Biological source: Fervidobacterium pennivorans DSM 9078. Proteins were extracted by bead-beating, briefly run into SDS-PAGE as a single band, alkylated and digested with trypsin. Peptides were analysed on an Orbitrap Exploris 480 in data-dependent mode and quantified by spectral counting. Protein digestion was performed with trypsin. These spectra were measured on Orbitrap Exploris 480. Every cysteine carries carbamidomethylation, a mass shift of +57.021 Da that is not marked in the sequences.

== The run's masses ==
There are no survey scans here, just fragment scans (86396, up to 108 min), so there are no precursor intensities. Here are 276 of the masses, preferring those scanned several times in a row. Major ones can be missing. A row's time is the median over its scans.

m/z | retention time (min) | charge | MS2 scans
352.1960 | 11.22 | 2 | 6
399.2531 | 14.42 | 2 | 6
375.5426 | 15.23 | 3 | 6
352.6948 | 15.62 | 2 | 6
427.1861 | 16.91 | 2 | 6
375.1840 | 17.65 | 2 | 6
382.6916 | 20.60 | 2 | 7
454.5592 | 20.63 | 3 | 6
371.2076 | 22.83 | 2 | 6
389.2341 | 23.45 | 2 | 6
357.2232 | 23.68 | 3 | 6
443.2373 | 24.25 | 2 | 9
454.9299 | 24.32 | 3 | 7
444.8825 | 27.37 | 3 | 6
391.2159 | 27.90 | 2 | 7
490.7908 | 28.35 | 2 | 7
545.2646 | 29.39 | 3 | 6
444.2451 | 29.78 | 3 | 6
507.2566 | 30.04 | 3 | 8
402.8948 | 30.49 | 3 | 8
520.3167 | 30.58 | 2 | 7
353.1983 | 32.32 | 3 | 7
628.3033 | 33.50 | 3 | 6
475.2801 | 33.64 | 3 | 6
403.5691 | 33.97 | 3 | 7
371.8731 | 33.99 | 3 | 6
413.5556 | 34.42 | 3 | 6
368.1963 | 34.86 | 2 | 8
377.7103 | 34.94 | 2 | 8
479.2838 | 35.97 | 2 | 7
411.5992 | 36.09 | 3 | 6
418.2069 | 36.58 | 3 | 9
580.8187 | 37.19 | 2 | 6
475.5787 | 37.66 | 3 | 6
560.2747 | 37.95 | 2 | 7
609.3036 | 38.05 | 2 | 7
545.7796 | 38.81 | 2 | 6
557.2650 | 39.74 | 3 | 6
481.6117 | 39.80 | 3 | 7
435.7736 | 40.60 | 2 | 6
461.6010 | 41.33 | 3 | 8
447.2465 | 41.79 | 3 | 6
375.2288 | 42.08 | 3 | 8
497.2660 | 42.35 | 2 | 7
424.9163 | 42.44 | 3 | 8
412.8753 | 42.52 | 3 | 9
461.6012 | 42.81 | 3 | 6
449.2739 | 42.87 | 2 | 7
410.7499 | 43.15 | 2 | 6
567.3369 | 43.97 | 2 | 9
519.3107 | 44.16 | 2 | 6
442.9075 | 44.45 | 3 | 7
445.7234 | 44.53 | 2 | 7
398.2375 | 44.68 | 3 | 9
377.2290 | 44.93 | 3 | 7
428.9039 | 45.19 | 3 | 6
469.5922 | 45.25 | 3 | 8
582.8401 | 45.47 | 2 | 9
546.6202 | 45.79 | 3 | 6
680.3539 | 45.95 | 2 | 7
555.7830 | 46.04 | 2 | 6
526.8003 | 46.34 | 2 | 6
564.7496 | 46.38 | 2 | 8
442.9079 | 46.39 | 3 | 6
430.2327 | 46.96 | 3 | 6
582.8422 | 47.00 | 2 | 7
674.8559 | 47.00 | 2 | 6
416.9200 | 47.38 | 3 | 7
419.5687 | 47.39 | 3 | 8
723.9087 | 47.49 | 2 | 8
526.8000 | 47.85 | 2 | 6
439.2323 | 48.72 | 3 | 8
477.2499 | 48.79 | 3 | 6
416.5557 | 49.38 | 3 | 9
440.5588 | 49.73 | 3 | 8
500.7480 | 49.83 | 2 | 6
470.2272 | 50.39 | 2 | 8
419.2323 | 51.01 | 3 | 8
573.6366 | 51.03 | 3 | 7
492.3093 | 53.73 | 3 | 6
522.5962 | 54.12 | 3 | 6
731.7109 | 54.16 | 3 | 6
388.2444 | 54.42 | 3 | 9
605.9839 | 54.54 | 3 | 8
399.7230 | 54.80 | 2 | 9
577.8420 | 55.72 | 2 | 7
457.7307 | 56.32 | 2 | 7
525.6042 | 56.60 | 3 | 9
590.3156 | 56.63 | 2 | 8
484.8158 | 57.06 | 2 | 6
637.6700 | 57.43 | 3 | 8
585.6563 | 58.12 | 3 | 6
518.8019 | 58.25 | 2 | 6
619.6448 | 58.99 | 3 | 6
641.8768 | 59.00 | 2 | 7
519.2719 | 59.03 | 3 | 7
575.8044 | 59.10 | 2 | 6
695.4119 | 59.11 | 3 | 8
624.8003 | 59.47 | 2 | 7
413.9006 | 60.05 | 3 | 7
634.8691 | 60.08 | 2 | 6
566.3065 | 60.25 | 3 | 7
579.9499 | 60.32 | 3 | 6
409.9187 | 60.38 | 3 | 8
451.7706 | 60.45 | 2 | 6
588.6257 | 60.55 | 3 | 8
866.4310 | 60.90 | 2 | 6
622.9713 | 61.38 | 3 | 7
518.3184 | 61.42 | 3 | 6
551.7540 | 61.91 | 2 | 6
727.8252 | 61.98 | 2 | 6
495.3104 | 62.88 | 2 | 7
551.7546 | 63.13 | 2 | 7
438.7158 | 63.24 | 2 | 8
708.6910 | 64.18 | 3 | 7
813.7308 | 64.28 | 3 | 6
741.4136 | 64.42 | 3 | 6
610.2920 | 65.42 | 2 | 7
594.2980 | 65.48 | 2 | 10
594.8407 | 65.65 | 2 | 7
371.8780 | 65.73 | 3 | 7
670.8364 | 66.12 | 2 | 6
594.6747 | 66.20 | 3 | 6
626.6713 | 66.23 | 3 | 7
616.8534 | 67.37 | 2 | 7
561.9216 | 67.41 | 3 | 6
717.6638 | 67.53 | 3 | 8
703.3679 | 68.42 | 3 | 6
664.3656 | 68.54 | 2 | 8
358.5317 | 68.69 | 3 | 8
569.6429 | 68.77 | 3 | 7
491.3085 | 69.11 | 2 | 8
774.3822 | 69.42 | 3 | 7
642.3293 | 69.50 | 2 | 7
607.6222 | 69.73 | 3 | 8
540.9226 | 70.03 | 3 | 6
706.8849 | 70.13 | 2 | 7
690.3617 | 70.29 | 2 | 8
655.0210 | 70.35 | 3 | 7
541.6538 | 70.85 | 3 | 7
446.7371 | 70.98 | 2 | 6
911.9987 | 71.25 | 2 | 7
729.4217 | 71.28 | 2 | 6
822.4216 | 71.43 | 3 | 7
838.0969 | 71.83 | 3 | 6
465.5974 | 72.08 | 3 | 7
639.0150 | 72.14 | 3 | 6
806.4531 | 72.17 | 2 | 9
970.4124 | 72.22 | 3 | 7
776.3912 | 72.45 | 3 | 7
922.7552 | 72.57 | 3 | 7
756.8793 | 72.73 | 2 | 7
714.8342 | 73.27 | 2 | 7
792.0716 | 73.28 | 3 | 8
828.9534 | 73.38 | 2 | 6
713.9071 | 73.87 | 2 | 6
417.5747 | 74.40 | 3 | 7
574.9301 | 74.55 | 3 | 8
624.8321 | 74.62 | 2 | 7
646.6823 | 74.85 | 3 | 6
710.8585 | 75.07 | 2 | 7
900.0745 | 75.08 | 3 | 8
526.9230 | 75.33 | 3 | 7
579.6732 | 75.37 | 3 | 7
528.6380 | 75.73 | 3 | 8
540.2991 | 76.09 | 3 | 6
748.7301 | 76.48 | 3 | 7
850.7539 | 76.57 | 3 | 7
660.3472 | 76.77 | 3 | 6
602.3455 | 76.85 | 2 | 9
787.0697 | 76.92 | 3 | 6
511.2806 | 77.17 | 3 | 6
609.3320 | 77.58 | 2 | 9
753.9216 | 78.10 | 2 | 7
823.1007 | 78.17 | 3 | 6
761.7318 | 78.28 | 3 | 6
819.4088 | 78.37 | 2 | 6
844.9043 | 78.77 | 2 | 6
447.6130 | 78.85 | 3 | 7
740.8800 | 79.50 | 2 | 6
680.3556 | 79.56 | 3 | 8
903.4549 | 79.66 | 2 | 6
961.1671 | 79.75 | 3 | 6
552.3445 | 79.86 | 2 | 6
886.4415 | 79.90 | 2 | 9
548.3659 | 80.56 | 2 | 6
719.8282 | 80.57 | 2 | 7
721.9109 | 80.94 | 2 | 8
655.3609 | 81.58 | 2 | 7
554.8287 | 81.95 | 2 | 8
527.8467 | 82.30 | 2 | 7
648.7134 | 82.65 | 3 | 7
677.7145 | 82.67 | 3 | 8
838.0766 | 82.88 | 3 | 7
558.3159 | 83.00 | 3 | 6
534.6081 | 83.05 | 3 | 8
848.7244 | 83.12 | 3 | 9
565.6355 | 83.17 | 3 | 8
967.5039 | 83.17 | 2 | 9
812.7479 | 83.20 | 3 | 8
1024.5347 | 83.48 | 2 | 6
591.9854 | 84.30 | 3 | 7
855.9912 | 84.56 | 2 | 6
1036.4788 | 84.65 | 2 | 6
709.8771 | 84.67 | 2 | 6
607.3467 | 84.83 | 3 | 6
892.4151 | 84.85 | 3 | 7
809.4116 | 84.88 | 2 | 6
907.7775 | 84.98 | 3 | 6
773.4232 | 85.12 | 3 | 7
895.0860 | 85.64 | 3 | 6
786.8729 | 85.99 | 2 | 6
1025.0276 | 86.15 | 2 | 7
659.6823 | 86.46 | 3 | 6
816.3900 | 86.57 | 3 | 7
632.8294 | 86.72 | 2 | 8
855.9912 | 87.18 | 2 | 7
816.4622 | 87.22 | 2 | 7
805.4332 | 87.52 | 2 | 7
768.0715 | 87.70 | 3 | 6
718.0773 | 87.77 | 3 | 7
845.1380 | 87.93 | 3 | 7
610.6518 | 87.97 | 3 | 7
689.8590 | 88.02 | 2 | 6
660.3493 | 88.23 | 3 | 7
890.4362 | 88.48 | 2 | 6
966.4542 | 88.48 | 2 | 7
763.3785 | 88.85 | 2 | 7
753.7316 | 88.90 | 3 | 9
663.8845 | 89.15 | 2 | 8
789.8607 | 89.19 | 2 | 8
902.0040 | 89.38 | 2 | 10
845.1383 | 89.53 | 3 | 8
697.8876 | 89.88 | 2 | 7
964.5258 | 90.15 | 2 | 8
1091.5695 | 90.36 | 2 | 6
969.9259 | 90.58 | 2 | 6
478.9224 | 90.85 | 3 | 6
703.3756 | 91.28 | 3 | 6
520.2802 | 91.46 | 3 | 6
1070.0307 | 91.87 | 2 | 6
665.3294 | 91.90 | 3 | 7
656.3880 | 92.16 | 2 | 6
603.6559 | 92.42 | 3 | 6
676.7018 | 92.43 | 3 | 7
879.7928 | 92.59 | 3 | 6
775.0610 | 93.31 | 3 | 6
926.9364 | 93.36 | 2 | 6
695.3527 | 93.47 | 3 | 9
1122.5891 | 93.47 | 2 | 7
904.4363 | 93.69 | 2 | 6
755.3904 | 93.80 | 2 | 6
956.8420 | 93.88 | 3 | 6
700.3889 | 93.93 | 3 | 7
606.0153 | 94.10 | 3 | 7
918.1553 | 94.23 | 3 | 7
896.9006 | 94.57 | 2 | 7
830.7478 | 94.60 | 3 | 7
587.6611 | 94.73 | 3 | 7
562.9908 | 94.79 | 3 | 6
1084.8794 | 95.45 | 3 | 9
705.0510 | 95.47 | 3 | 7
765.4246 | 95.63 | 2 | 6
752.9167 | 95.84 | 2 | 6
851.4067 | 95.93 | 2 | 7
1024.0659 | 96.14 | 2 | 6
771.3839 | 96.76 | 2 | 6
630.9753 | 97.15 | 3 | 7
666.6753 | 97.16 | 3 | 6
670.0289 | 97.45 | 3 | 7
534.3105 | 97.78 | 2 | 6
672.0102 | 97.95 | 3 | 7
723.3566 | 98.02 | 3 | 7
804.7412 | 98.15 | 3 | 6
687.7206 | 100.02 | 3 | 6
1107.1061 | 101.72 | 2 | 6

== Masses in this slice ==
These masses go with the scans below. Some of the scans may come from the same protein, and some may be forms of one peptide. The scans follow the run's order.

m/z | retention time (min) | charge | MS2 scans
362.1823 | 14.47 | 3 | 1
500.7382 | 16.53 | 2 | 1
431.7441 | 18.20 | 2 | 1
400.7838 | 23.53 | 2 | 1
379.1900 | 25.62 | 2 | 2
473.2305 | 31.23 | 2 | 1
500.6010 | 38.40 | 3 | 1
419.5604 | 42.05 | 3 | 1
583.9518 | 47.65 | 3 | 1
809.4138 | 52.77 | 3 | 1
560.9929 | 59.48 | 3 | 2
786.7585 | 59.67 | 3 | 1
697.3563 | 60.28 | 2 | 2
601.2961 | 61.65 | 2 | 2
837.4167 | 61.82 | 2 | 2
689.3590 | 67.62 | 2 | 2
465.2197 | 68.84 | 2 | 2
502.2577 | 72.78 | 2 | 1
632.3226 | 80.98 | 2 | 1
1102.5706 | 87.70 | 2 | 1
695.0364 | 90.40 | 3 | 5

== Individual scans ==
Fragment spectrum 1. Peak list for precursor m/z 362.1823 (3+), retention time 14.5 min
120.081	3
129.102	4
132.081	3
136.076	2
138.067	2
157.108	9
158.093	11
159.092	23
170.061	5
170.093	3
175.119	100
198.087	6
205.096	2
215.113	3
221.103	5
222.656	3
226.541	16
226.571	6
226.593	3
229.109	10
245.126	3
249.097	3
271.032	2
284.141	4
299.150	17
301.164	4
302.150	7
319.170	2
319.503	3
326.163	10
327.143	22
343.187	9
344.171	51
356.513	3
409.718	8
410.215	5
Fragment matches: nothing assigned
Putative peptide: no peptide assigned

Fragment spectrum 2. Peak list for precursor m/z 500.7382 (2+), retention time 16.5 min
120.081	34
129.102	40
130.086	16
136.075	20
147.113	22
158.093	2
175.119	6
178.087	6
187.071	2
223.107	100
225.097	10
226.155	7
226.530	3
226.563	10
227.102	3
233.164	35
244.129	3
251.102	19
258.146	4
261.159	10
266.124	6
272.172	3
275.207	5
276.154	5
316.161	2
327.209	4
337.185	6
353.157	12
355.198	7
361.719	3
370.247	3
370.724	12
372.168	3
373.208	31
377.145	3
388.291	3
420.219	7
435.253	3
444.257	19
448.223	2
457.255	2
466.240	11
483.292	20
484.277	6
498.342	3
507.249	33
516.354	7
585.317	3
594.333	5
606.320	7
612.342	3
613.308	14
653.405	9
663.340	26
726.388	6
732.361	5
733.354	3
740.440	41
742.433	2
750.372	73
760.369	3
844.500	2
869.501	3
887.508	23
Fragment matches:
- Imm-Y, 136.08
- y1-NH3, 158.09
- y1, 175.12
- a2, 223.11
- internal-SGV, 244.13
- b2, 251.10
- y3-NH3, 316.16
- b4-H2O, 377.15
- y4, 420.22
- y5, 507.25
- y6, 606.32
- y7, 663.34
- y8-H2O, 732.36
- y8, 750.37
Putative peptide: SYSGVSSTGR
Probability correct: 0.99

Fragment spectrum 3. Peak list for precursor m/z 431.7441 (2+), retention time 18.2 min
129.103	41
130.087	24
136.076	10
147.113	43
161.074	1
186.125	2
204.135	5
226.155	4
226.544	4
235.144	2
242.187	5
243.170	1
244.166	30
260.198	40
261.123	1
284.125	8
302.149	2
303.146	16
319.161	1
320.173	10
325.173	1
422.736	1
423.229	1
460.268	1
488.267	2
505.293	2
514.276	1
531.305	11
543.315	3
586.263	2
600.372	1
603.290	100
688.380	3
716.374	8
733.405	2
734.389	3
Fragment matches:
- y1-H2O, 129.10
- y1-NH3, 130.09
- Imm-Y, 136.08
- y1, 147.11
- y2-H2O, 242.19
- y2-NH3, 243.17
- y2, 260.20
- internal-PAD, 284.13
- b5++, 302.15
- b2-NH3, 303.15
- b2, 320.17
- precursor-H2O++, 422.74
- precursor-NH3++, 423.23
- a4, 460.27
- b4, 488.27
- y5, 543.32
- b5-NH3, 586.26
- b5, 603.29
- a6, 688.38
- b6, 716.37
Putative peptide: YRPADLK
Probability correct: 0.90

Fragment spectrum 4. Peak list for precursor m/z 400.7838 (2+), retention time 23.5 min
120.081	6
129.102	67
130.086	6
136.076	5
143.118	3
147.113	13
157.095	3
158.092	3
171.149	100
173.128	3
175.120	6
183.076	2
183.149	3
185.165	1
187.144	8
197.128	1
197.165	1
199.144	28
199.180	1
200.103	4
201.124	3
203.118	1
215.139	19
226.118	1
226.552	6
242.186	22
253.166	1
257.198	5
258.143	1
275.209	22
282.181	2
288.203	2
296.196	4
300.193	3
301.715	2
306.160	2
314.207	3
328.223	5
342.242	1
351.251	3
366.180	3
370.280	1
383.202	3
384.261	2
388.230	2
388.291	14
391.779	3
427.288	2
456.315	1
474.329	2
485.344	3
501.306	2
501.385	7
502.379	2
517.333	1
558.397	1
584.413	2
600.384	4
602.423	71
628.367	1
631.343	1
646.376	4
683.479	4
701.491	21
Fragment matches:
- y1-H2O, 129.10
- y1-NH3, 130.09
- y1, 147.11
- a2, 171.15
- internal-VT-CO, 173.13
- internal-TL-CO, 187.14
- internal-TL-H2O, 197.13
- b2, 199.14
- internal-VT, 201.12
- internal-TL, 215.14
- internal-LK, 242.19
- y2-H2O, 257.20
- y2, 275.21
- b3-H2O, 282.18
- internal-VTL-H2O, 296.20
- b3, 300.19
- y5++, 301.72
- internal-VTL, 314.21
- internal-TLL, 328.22
- y6-H2O++, 342.24
- y6++, 351.25
- y3-H2O, 370.28
- y3, 388.29
- precursor-H2O++, 391.78
- internal-VTLL, 427.29
- internal-TLLK, 456.32
- y5-H2O, 584.41
- y5, 602.42
- y6-H2O, 683.48
- y6, 701.49
Putative peptide: VVTLLKK
Probability correct: 0.99

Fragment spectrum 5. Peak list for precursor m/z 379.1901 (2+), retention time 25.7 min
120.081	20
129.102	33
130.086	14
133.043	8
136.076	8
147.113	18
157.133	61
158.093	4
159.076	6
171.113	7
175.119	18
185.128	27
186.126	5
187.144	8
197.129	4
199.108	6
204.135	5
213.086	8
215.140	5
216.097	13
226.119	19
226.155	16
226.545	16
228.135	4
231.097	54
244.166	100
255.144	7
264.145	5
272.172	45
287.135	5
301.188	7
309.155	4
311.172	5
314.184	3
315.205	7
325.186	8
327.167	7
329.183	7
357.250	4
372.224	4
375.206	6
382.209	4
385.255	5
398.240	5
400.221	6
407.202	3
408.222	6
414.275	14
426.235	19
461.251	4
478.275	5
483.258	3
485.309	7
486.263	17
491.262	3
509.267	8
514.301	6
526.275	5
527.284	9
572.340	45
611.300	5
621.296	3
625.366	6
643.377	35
Fragment matches:
- a2, 171.11
- b2, 199.11
- y2-H2O, 213.09
- y2, 231.10
- b3-H2O, 309.16
- b3, 327.17
- a4, 398.24
- b4-H2O, 408.22
- b4, 426.24
- b5-H2O, 509.27
- b5, 527.28
Putative peptide: TPQVTPD
Probability correct: 0.90

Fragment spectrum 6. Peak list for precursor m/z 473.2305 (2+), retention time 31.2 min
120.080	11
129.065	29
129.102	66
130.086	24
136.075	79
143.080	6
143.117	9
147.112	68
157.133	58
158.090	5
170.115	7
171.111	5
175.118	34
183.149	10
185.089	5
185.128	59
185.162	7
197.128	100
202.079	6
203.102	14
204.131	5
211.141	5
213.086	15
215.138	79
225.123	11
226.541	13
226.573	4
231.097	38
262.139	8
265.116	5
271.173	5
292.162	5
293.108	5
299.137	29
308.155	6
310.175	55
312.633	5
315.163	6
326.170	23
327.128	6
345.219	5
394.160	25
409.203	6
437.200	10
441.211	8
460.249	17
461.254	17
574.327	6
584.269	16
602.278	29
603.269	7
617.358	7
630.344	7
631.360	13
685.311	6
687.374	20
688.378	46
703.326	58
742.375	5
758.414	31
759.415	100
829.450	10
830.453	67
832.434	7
Fragment matches:
- y1-H2O, 129.10
- y1-NH3, 130.09
- Imm-Y, 136.08
- y1, 147.11
- a2, 215.14
- b2-H2O, 225.12
- y2, 310.18
- b3-H2O, 326.17
- internal-TEY, 394.16
- y4-H2O, 584.27
- y4, 602.28
- y5-H2O, 685.31
- y5, 703.33
Putative peptide: EITEYYK
Probability correct: 0.85
Other candidates: other (0.15)
Further peaks fit a co-eluting peptide: IAAGGIGVER (2+), giving y1 175.12, b2 185.13, y4 460.25, y7 687.37, y8 758.41, y9 829.45

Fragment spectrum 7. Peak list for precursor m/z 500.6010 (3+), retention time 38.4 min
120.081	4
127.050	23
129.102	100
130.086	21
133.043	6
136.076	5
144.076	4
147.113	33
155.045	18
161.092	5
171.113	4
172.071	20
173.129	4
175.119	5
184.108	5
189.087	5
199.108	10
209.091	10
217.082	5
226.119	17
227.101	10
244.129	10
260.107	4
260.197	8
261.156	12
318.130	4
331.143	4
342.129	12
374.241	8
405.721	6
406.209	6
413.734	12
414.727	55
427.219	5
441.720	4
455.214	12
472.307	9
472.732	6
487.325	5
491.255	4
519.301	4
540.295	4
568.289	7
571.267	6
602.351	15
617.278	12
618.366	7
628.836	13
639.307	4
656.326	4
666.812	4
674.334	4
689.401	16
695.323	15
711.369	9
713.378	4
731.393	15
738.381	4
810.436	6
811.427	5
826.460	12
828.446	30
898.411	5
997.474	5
Fragment matches:
- y1-H2O, 129.10
- y1-NH3, 130.09
- Imm-C(cam), 133.04
- y1, 147.11
- b2-H2O, 226.12
- b2-NH3, 227.10
- b2, 244.13
- y2, 260.20
- internal-TDT, 318.13
- internal-AVC, 331.14
- y7++, 413.73
- b8++, 441.72
- b9++, 491.26
- y4, 519.30
- b10++, 571.27
- y5, 618.37
- y11++, 628.84
- b6-H2O, 656.33
- b6, 674.33
- y6, 689.40
- y7, 826.46
Putative peptide: DKTDTLHAVCVLK
Probability correct: 0.99
Further peaks fit a co-eluting peptide: GNPEDILNK (2+), giving b2 172.07, y2 261.16, y3 374.24, y4 487.33, y5 602.35, y6 731.39, y7 828.45

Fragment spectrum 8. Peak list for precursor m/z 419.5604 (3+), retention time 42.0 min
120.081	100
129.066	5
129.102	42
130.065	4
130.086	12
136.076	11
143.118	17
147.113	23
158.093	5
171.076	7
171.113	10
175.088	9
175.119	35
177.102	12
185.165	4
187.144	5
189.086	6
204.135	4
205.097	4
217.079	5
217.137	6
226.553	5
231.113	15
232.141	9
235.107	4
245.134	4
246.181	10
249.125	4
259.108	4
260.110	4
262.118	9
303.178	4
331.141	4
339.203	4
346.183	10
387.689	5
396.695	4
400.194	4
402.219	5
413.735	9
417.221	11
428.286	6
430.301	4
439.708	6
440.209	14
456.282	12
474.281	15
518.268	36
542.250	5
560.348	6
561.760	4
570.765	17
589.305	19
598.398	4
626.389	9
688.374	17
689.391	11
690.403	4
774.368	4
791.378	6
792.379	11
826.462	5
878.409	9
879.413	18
Compared with scan 7, this peptide measures about 243.12 Da lighter. Recurring here: that scan's y1, y6, y7 and y7++.
Fragment matches:
- y1-H2O, 129.10
- y1-NH3, 130.09
- y1, 147.11
- a2, 189.09
- b2, 217.08
- y7++, 413.74
- y6, 689.39
- y7, 826.46
Putative peptide: TDTLHAVCVLK
Probability correct: 0.90
Further peaks fit a co-eluting peptide: KIDVIGITNQR (3+), giving y1 175.12, y2 303.18, y3 417.22, b4 456.28, y4 518.27, b6 626.39, y6 688.37

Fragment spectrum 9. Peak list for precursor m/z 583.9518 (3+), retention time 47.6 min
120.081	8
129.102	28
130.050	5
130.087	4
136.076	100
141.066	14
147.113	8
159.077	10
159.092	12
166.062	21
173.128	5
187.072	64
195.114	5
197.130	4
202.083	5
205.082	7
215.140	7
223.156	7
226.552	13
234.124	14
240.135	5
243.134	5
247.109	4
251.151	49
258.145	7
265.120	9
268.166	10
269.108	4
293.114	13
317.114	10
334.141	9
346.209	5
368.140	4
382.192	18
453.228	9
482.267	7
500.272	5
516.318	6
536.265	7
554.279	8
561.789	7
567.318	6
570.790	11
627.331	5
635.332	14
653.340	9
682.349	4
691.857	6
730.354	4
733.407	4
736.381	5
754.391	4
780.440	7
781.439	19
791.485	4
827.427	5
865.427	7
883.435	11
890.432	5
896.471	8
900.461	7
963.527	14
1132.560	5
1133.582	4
Fragment matches:
- Imm-Y, 136.08
- y2-H2O, 187.07
- y2, 205.08
- internal-EI-CO, 215.14
- a2, 223.16
- internal-EK-H2O, 240.14
- internal-EI, 243.13
- b2, 251.15
- internal-EK, 258.15
- internal-EY-CO, 265.12
- internal-HM, 269.11
- internal-EY, 293.11
- y3, 368.14
- b3, 382.19
- b4, 453.23
- internal-EKEI, 500.27
- b5-H2O, 536.27
- b5, 554.28
- b10-H2O++, 561.79
- b10++, 570.79
- b11++, 627.33
- b6-H2O, 635.33
- b6, 653.34
- b12++, 691.86
- b7-H2O, 736.38
- b7, 754.39
- b8-H2O, 865.43
- b8, 883.44
Putative peptide: IHMATVTEKEIEYEG
Probability correct: 0.99

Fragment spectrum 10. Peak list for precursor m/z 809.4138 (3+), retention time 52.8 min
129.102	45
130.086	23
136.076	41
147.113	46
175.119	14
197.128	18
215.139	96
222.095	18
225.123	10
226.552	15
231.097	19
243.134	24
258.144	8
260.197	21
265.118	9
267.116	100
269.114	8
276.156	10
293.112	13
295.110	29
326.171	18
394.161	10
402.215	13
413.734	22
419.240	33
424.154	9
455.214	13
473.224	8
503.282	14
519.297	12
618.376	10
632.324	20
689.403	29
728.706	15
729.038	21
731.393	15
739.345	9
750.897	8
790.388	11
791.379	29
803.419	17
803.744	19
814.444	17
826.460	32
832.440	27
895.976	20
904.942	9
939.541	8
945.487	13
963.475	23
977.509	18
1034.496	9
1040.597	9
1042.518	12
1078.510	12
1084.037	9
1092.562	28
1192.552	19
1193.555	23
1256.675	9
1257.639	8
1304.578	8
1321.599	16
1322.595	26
Relative to scan 7, this peptide measures about 926.44 Da heavier. Shared peaks include that scan's y1, y2, y4, y6, y7 and y7++. Shifted by that mass, divided by the ion's charge: scan 7's b8++ to 904.94 (b15++ here), b10++ to 1034.50 (b17++ here).
Fragment matches:
- y1-H2O, 129.10
- y1-NH3, 130.09
- Imm-Y, 136.08
- y1, 147.11
- a2, 215.14
- b2-H2O, 225.12
- internal-TE, 231.10
- b2, 243.13
- y2, 260.20
- internal-EY-CO, 265.12
- internal-EY, 293.11
- b3-H2O, 326.17
- internal-TEY, 394.16
- y7++, 413.73
- b4-H2O, 455.21
- b4, 473.22
- y4, 519.30
- y6, 689.40
- y18+++, 728.71
- y18+++ 13C, 729.04
- precursor-H2O+++, 803.42
- precursor-NH3+++, 803.74
- y14++, 814.44
- y7, 826.46
- y15++, 895.98
- b15++, 904.94
- y8, 939.54
- y16++, 977.51
- b17++, 1034.50
- y9, 1040.60
- b18++, 1084.04
- y18++, 1092.56
- y11, 1256.68
Putative peptide: EITEYYKDKTDTLHAVCVLK
Probability correct: 0.99
Further peaks fit a co-eluting peptide: MYENDMTVENIEK (2+), giving y2 276.16, b2 295.11, b3 424.15, y4 503.28, y5 632.32, y6 731.39, y7 832.44, y9 1078.51, y10 1192.55, y11 1321.60

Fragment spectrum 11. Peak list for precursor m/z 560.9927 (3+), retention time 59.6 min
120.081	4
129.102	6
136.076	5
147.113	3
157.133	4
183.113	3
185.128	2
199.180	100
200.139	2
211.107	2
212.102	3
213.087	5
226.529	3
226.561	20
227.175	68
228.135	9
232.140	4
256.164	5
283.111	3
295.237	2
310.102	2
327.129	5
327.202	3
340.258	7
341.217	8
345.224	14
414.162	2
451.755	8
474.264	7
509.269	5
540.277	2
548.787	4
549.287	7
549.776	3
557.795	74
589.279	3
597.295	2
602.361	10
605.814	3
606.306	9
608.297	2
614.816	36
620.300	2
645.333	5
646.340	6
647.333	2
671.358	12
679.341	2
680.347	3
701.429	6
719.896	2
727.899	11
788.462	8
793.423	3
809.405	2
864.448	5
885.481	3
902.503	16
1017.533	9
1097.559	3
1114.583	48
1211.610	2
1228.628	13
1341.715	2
Fragment matches:
- a2, 199.18
- internal-LN-CO, 200.14
- internal-NP, 212.10
- internal-PD, 213.09
- b2, 227.18
- internal-LN, 228.14
- y2, 232.14
- internal-NPD, 327.13
- b3, 340.26
- internal-ILN, 341.22
- y3, 345.22
- internal-PDNS, 414.16
- y8++, 451.76
- y4, 474.26
- y9++, 509.27
- y10-H2O++, 548.79
- y10-NH3++, 549.29
- y10++, 557.80
- y5, 602.36
- y11-H2O++, 605.81
- y11-NH3++, 606.31
- y11++, 614.82
- y12++, 671.36
- y6, 701.43
- y13++, 727.90
- y7, 788.46
- y8-NH3, 885.48
- y8, 902.50
- y9, 1017.53
- y10-NH3, 1097.56
- y10, 1114.58
- y11-NH3, 1211.61
- y11, 1228.63
- y12, 1341.72
Putative peptide: IIILNPDNSVKEIRG
Probability correct: 0.99

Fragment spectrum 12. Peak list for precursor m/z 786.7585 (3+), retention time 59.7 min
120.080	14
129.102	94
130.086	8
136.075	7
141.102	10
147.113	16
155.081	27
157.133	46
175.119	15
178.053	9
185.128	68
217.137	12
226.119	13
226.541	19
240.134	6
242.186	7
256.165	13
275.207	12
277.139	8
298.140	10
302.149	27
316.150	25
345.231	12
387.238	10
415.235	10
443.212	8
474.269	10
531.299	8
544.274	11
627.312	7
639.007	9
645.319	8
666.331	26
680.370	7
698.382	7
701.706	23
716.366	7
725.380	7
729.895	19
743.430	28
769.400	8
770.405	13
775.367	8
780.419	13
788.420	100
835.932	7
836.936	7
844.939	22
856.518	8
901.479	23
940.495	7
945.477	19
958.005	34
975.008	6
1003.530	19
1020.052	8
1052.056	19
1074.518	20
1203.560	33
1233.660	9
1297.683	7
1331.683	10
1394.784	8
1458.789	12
Fragment matches: nothing assigned
Putative peptide: none found

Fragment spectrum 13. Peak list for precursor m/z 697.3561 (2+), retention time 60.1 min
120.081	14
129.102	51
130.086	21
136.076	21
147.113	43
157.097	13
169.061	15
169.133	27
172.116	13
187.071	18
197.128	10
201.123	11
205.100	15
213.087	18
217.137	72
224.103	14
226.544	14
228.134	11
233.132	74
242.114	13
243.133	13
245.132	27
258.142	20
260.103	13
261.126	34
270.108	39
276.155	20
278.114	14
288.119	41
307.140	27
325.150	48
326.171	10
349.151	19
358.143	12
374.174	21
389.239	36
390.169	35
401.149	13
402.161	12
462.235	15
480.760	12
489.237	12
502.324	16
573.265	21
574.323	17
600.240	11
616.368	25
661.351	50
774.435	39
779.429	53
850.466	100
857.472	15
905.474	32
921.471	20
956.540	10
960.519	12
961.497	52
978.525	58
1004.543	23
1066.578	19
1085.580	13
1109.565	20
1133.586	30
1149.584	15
Fragment matches:
- y1-H2O, 129.10
- y1-NH3, 130.09
- y1, 147.11
- b2-CH4SO, 197.13
- a2, 233.13
- internal-ISG, 258.14
- b2, 261.13
- b3-CH4SO, 326.17
- b3, 390.17
- internal-SGEQ, 402.16
- b4, 489.24
- y5, 574.32
- y6, 661.35
- y7, 774.44
- y8, 905.47
- y9, 1004.54
- y10, 1133.59
Putative peptide: M(ox)IEVMISGEQIK
Probability correct: 0.98

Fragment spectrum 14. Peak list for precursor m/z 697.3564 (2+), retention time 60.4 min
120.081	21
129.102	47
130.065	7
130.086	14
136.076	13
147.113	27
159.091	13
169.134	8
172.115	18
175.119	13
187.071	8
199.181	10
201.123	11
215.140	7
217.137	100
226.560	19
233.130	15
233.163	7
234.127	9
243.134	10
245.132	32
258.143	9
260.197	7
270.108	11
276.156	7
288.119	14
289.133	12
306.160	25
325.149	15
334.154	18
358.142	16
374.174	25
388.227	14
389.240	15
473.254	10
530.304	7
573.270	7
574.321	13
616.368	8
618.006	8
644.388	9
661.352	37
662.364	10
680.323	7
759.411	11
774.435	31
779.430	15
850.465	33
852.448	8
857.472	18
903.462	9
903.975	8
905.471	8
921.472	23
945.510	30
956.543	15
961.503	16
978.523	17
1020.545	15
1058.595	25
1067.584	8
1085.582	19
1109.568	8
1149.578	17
Same precursor as scan 13 and at about the same time. A modification may sit on another residue here, which would move the fragments between the two sites. Shared peaks include that scan's y1, y5, y6 and y7.
Fragment matches:
- y1-H2O, 129.10
- y1-NH3, 130.09
- y1, 147.11
- a2, 217.14
- b2, 245.13
- internal-ISG, 258.14
- y2, 260.20
- b3, 374.17
- y5, 574.32
- y6, 661.35
- y7, 774.44
- y8-CH4SO, 857.47
- y8-H2O, 903.46
- y8, 921.47
- y9-CH4SO, 956.54
- y9, 1020.55
- y10-CH4SO, 1085.58
- y10, 1149.58
Putative peptide: MIEVM(ox)ISGEQIK
Probability correct: 0.99

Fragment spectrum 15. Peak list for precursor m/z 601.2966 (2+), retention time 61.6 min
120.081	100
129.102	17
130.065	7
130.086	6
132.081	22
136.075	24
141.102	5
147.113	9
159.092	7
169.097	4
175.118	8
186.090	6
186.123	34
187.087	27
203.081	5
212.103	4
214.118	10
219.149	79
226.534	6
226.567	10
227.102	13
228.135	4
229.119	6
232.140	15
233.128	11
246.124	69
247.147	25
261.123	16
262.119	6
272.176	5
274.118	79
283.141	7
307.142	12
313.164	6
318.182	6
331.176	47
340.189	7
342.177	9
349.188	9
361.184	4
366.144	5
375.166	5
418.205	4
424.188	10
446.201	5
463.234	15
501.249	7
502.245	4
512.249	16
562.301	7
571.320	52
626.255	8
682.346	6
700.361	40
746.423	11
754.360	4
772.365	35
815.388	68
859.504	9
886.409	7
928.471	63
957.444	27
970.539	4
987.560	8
Fragment matches:
- Imm-W, 159.09
- y1, 175.12
- y2, 232.14
- a2, 246.12
- b2, 274.12
- internal-EPI, 340.19
- y3, 361.18
- y5, 571.32
- y6-H2O, 682.35
- y6, 700.36
- y7, 815.39
- y8, 928.47
Putative peptide: SWIDEPIEGR
Probability correct: 0.99
Further peaks fit a co-eluting peptide: NVQLALVGVCK (2+), giving y1 147.11, b2 214.12, y2 307.14, b3 342.18, y4 463.23, y5 562.30, y7 746.42, y8 859.50, y9 987.56

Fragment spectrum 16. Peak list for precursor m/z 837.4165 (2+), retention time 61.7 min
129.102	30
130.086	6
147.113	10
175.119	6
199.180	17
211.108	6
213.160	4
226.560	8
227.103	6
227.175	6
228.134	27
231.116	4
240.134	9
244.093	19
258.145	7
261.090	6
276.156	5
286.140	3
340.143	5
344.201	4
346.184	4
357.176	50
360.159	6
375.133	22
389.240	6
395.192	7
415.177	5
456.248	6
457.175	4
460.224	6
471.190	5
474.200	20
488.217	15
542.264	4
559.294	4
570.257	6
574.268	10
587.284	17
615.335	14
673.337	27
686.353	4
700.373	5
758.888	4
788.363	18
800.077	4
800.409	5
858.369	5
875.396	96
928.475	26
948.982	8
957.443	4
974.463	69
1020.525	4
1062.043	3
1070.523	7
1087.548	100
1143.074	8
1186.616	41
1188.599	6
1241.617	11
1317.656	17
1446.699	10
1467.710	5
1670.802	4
Fragment matches:
- y1, 175.12
- b2-NH3, 211.11
- internal-VL, 213.16
- b2, 228.13
- internal-MV, 231.12
- internal-NE, 244.09
- internal-EM, 261.09
- internal-MVL, 344.20
- y3, 346.18
- b3, 357.18
- internal-EMV, 360.16
- internal-NEM, 375.13
- y4, 460.22
- b4-NH3, 471.19
- internal-NEMV, 474.20
- b4, 488.22
- a5, 559.29
- b5-NH3, 570.26
- y5, 574.27
- b5, 587.28
- y6, 673.34
- b6, 700.37
- y7, 788.36
- y8-NH3, 858.37
- y8, 875.40
- y9-NH3, 957.44
- y9, 974.46
- y10-NH3, 1070.52
- y10, 1087.55
- y11, 1186.62
- y12, 1317.66
- y13, 1446.70
Putative peptide: INEMVLVSDVNNGNR
Probability correct: 0.99

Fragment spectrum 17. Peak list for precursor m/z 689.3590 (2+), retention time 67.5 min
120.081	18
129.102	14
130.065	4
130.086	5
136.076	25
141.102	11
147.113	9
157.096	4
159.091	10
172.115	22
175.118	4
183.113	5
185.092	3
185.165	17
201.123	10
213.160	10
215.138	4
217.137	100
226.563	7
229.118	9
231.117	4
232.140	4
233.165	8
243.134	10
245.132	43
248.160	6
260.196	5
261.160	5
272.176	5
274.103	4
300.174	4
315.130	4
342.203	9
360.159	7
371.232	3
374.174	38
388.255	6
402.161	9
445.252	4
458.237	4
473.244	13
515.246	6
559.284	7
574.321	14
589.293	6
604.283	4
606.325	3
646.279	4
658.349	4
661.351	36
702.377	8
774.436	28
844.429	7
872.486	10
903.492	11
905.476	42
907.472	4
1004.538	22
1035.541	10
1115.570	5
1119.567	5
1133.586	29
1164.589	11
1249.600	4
Relative to scan 13, this peptide measures about 15.99 Da lighter. Recurring here: scan 13's y1, y5, y6, y7, y8, y9 and y10. Shifted by that mass: that scan's b2 to 245.13, b3 to 374.17, b4 to 473.24.
Fragment matches:
- y1-H2O, 129.10
- y1-NH3, 130.09
- y1, 147.11
- internal-IS-H2O, 183.11
- internal-IS, 201.12
- internal-IE-CO, 215.14
- a2, 217.14
- internal-EV, 229.12
- internal-VM, 231.12
- internal-IE, 243.13
- b2, 245.13
- y2, 260.20
- internal-SGE, 274.10
- internal-GEQ, 315.13
- internal-EVM, 360.16
- y3-NH3, 371.23
- b3, 374.17
- y3, 388.26
- internal-SGEQ, 402.16
- b4, 473.24
- y5, 574.32
- b5, 604.28
- y6, 661.35
- y7, 774.44
- y8, 905.48
- y9, 1004.54
- y10-H2O, 1115.57
- y10, 1133.59
Putative peptide: MIEVMISGEQIK
Probability correct: 0.99
Further peaks fit a co-eluting peptide: LVEYGIIVEGER (2+), giving y1 175.12, b2 213.16, b3 342.20, y5 589.29, y6 702.38, y8 872.49, y9 1035.54, y10 1164.59

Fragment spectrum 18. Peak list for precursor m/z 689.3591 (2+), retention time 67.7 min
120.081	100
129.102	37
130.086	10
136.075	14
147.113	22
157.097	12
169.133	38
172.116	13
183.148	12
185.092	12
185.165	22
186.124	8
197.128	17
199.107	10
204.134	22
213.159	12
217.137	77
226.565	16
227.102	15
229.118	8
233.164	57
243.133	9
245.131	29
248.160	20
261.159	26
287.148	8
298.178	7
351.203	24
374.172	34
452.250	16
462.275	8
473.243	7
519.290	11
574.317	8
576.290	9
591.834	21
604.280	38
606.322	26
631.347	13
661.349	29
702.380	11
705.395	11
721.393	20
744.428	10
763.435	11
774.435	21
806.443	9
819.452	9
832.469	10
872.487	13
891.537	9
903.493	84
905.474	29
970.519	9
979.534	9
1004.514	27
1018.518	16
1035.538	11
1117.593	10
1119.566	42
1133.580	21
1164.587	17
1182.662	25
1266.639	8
Same precursor as scan 17 and at about the same time. Shared peaks include that scan's b4, b5, y1, y5, y6, y7, y8 and y10.
Fragment matches:
- y1-H2O, 129.10
- y1-NH3, 130.09
- y1, 147.11
- a2, 217.14
- b2, 245.13
- b3, 374.17
- b4, 473.24
- y5, 574.32
- a5, 576.29
- b5, 604.28
- y6, 661.35
- y7, 774.44
- y8, 905.47
- y10, 1133.58
Putative peptide: MIEVMISGEQIK
Probability correct: 0.99

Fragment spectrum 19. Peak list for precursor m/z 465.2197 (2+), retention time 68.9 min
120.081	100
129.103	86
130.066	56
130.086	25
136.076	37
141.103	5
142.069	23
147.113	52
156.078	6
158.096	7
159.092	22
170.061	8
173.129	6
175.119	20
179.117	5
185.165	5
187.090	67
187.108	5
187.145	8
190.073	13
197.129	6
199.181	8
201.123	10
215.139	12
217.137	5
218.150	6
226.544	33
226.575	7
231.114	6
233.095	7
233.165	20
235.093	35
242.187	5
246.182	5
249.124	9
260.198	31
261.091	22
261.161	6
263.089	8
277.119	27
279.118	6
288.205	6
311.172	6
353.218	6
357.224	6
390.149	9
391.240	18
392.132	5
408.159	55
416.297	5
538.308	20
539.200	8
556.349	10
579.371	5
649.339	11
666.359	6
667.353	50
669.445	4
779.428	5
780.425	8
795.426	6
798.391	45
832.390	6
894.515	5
Fragment matches:
- Imm-F, 120.08
- y1-H2O, 129.10
- y1-NH3, 130.09
- y1, 147.11
- a2, 235.09
- y2-H2O, 242.19
- y2, 260.20
- b2, 263.09
- internal-MEF-H2O, 390.15
- y3, 391.24
- b3, 392.13
- internal-MEF, 408.16
- y4, 538.31
- b4, 539.20
- y5-H2O, 649.34
- y5, 667.35
- y6, 798.39
Putative peptide: MMEFMLK
Probability correct: 0.99

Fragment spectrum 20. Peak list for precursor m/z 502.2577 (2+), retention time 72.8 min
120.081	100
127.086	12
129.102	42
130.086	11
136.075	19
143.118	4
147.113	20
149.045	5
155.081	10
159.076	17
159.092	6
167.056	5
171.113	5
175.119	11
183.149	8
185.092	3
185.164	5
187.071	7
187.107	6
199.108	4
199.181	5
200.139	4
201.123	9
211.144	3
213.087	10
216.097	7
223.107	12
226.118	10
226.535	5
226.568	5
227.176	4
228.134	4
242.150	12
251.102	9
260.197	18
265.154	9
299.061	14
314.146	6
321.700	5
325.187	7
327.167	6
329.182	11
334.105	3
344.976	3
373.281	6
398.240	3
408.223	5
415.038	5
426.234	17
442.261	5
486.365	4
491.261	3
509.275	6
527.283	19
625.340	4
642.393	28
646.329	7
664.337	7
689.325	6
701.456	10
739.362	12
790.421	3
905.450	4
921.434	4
Relative to scan 5, this peptide measures about 246.14 Da heavier. Shared peaks include scan 5's b2, b3, b4 and b5.
Fragment matches:
- Imm-F, 120.08
- a2, 171.11
- b2, 199.11
- y2, 265.15
- internal-PQV, 325.19
- b3, 327.17
- internal-QVT, 329.18
- a4, 398.24
- b4-H2O, 408.22
- b4, 426.23
- b5-H2O, 509.28
- b5, 527.28
- b7, 739.36
Putative peptide: TPQVTPDFV
Probability correct: 0.98

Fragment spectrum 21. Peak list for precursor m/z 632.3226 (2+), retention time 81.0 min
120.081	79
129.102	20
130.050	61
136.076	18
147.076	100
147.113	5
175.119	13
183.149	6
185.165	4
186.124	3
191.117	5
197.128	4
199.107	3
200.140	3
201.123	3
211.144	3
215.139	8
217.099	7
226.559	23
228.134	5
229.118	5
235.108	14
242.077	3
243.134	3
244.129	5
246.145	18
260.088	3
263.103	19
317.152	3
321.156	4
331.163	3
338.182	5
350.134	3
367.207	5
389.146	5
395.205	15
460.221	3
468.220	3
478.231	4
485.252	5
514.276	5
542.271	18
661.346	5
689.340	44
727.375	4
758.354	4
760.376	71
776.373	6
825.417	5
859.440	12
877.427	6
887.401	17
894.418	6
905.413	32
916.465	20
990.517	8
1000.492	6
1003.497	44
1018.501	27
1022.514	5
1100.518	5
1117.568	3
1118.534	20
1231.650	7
Fragment matches:
- Imm-F, 120.08
- y1-NH3, 130.05
- y1, 147.08
- internal-SI, 201.12
- internal-EL-CO, 215.14
- internal-FS-H2O, 217.10
- y2-H2O, 228.13
- y2-NH3, 229.12
- internal-FS, 235.11
- internal-EL, 243.13
- y2, 246.15
- internal-SIH, 338.18
- a4, 367.21
- b4, 395.21
- internal-SIHF, 485.25
- a5, 514.28
- b5, 542.27
- a6, 661.35
- b6, 689.34
- b7, 776.37
- a8, 877.43
- b8-H2O, 887.40
- b8, 905.41
- b9-H2O, 1000.49
- b9, 1018.50
- b10, 1117.57
Putative peptide: GSIHFFSELVQ
Probability correct: 0.99

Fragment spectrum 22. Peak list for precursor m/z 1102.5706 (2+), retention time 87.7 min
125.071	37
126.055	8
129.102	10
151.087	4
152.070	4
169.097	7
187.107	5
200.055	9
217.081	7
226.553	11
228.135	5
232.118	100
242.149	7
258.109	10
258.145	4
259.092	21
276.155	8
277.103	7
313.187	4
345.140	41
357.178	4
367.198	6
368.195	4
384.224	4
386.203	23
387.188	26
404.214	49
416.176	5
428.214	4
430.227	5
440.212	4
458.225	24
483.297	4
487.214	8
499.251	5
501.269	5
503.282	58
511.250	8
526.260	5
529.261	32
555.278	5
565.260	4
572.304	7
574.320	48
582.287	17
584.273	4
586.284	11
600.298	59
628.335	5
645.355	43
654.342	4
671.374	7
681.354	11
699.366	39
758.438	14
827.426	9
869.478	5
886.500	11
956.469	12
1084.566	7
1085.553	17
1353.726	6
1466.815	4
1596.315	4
Fragment matches: nothing assigned
Putative peptide: no peptide assigned

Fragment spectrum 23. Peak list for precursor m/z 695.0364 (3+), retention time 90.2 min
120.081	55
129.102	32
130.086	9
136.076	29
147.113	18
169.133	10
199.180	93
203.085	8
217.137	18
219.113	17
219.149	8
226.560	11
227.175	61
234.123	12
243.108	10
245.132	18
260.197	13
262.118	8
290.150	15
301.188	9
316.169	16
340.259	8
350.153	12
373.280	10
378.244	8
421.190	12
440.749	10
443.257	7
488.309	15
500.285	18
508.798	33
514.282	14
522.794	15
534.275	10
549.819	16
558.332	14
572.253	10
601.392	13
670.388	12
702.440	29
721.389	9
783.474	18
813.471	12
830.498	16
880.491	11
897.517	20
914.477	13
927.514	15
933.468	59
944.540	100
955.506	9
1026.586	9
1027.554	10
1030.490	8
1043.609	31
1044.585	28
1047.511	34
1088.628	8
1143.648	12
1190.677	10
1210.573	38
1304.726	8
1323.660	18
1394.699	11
Fragment matches:
- Imm-F, 120.08
- y1-H2O, 129.10
- y1-NH3, 130.09
- Imm-Y, 136.08
- y1, 147.11
- a2, 199.18
- b2, 227.18
- internal-AFA, 290.15
- y3, 301.19
- internal-IMA, 316.17
- b3, 340.26
- internal-MAF, 350.15
- internal-MAFA, 421.19
- y6, 721.39
- y8, 933.47
- y9-NH3, 1030.49
- y9, 1047.51
- y10, 1210.57
- y11, 1323.66
- y12, 1394.70
Putative peptide: IIIMAFALYNPDEYKGPK
Probability correct: 0.99

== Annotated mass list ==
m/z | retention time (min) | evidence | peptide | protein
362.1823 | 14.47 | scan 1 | unknown | -
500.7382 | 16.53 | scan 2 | SYSGVSSTGR | Hypoxanthine phosphoribosyltransferase (H9UF00)
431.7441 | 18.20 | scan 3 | YRPADLK | Hypoxanthine phosphoribosyltransferase (H9UF00)
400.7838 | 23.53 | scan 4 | VVTLLKK | Hypoxanthine phosphoribosyltransferase (H9UF00)
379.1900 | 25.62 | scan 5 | TPQVTPD | Hypoxanthine phosphoribosyltransferase (H9UF00)
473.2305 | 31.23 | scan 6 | EITEYYK | Hypoxanthine phosphoribosyltransferase (H9UF00)
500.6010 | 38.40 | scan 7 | DKTDTLHAVCVLK | Hypoxanthine phosphoribosyltransferase (H9UF00)
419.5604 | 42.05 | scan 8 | TDTLHAVCVLK | Hypoxanthine phosphoribosyltransferase (H9UF00)
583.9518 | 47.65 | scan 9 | IHMATVTEKEIEYEG | panD
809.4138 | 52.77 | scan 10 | EITEYYKDKTDTLHAVCVLK | Hypoxanthine phosphoribosyltransferase (H9UF00)
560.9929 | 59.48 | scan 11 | IIILNPDNSVKEIRG | panD
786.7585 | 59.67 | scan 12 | unknown | -
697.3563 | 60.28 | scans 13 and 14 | MIEVM(ox)ISGEQIK | Hypoxanthine phosphoribosyltransferase (H9UF00)
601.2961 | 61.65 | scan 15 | SWIDEPIEGR | Hypoxanthine phosphoribosyltransferase (H9UF00)
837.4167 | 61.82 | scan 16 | INEMVLVSDVNNGNR | panD
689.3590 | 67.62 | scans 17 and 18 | MIEVMISGEQIK | Hypoxanthine phosphoribosyltransferase (H9UF00)
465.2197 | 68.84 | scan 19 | MMEFMLK | panD
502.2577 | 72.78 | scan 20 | TPQVTPDFV | Hypoxanthine phosphoribosyltransferase (H9UF00)
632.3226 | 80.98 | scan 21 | GSIHFFSELVQ | Hypoxanthine phosphoribosyltransferase (H9UF00)
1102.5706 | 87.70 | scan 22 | unknown | -
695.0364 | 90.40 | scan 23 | IIIMAFALYNPDEYKGPK | panD

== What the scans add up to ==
- Scans 2, 3, 4, 5, 6, 7, 8, 10, 13, 14, 15, 17, 18, 20 and 21: 12 peptides of Hypoxanthine phosphoribosyltransferase (Ferpe_2046, H9UF00). These scans cover residues 1-12, 21-51, 66-75, 80-89, 114-127 and 131-139 of its 173 residues.
- Scans 9, 11, 16, 19 and 23: 5 peptides of Aspartate 1-decarboxylase (panD, H9UDJ1). These scans cover residues 1-7, 10-24, 40-54 and 85-117 of its 117 residues.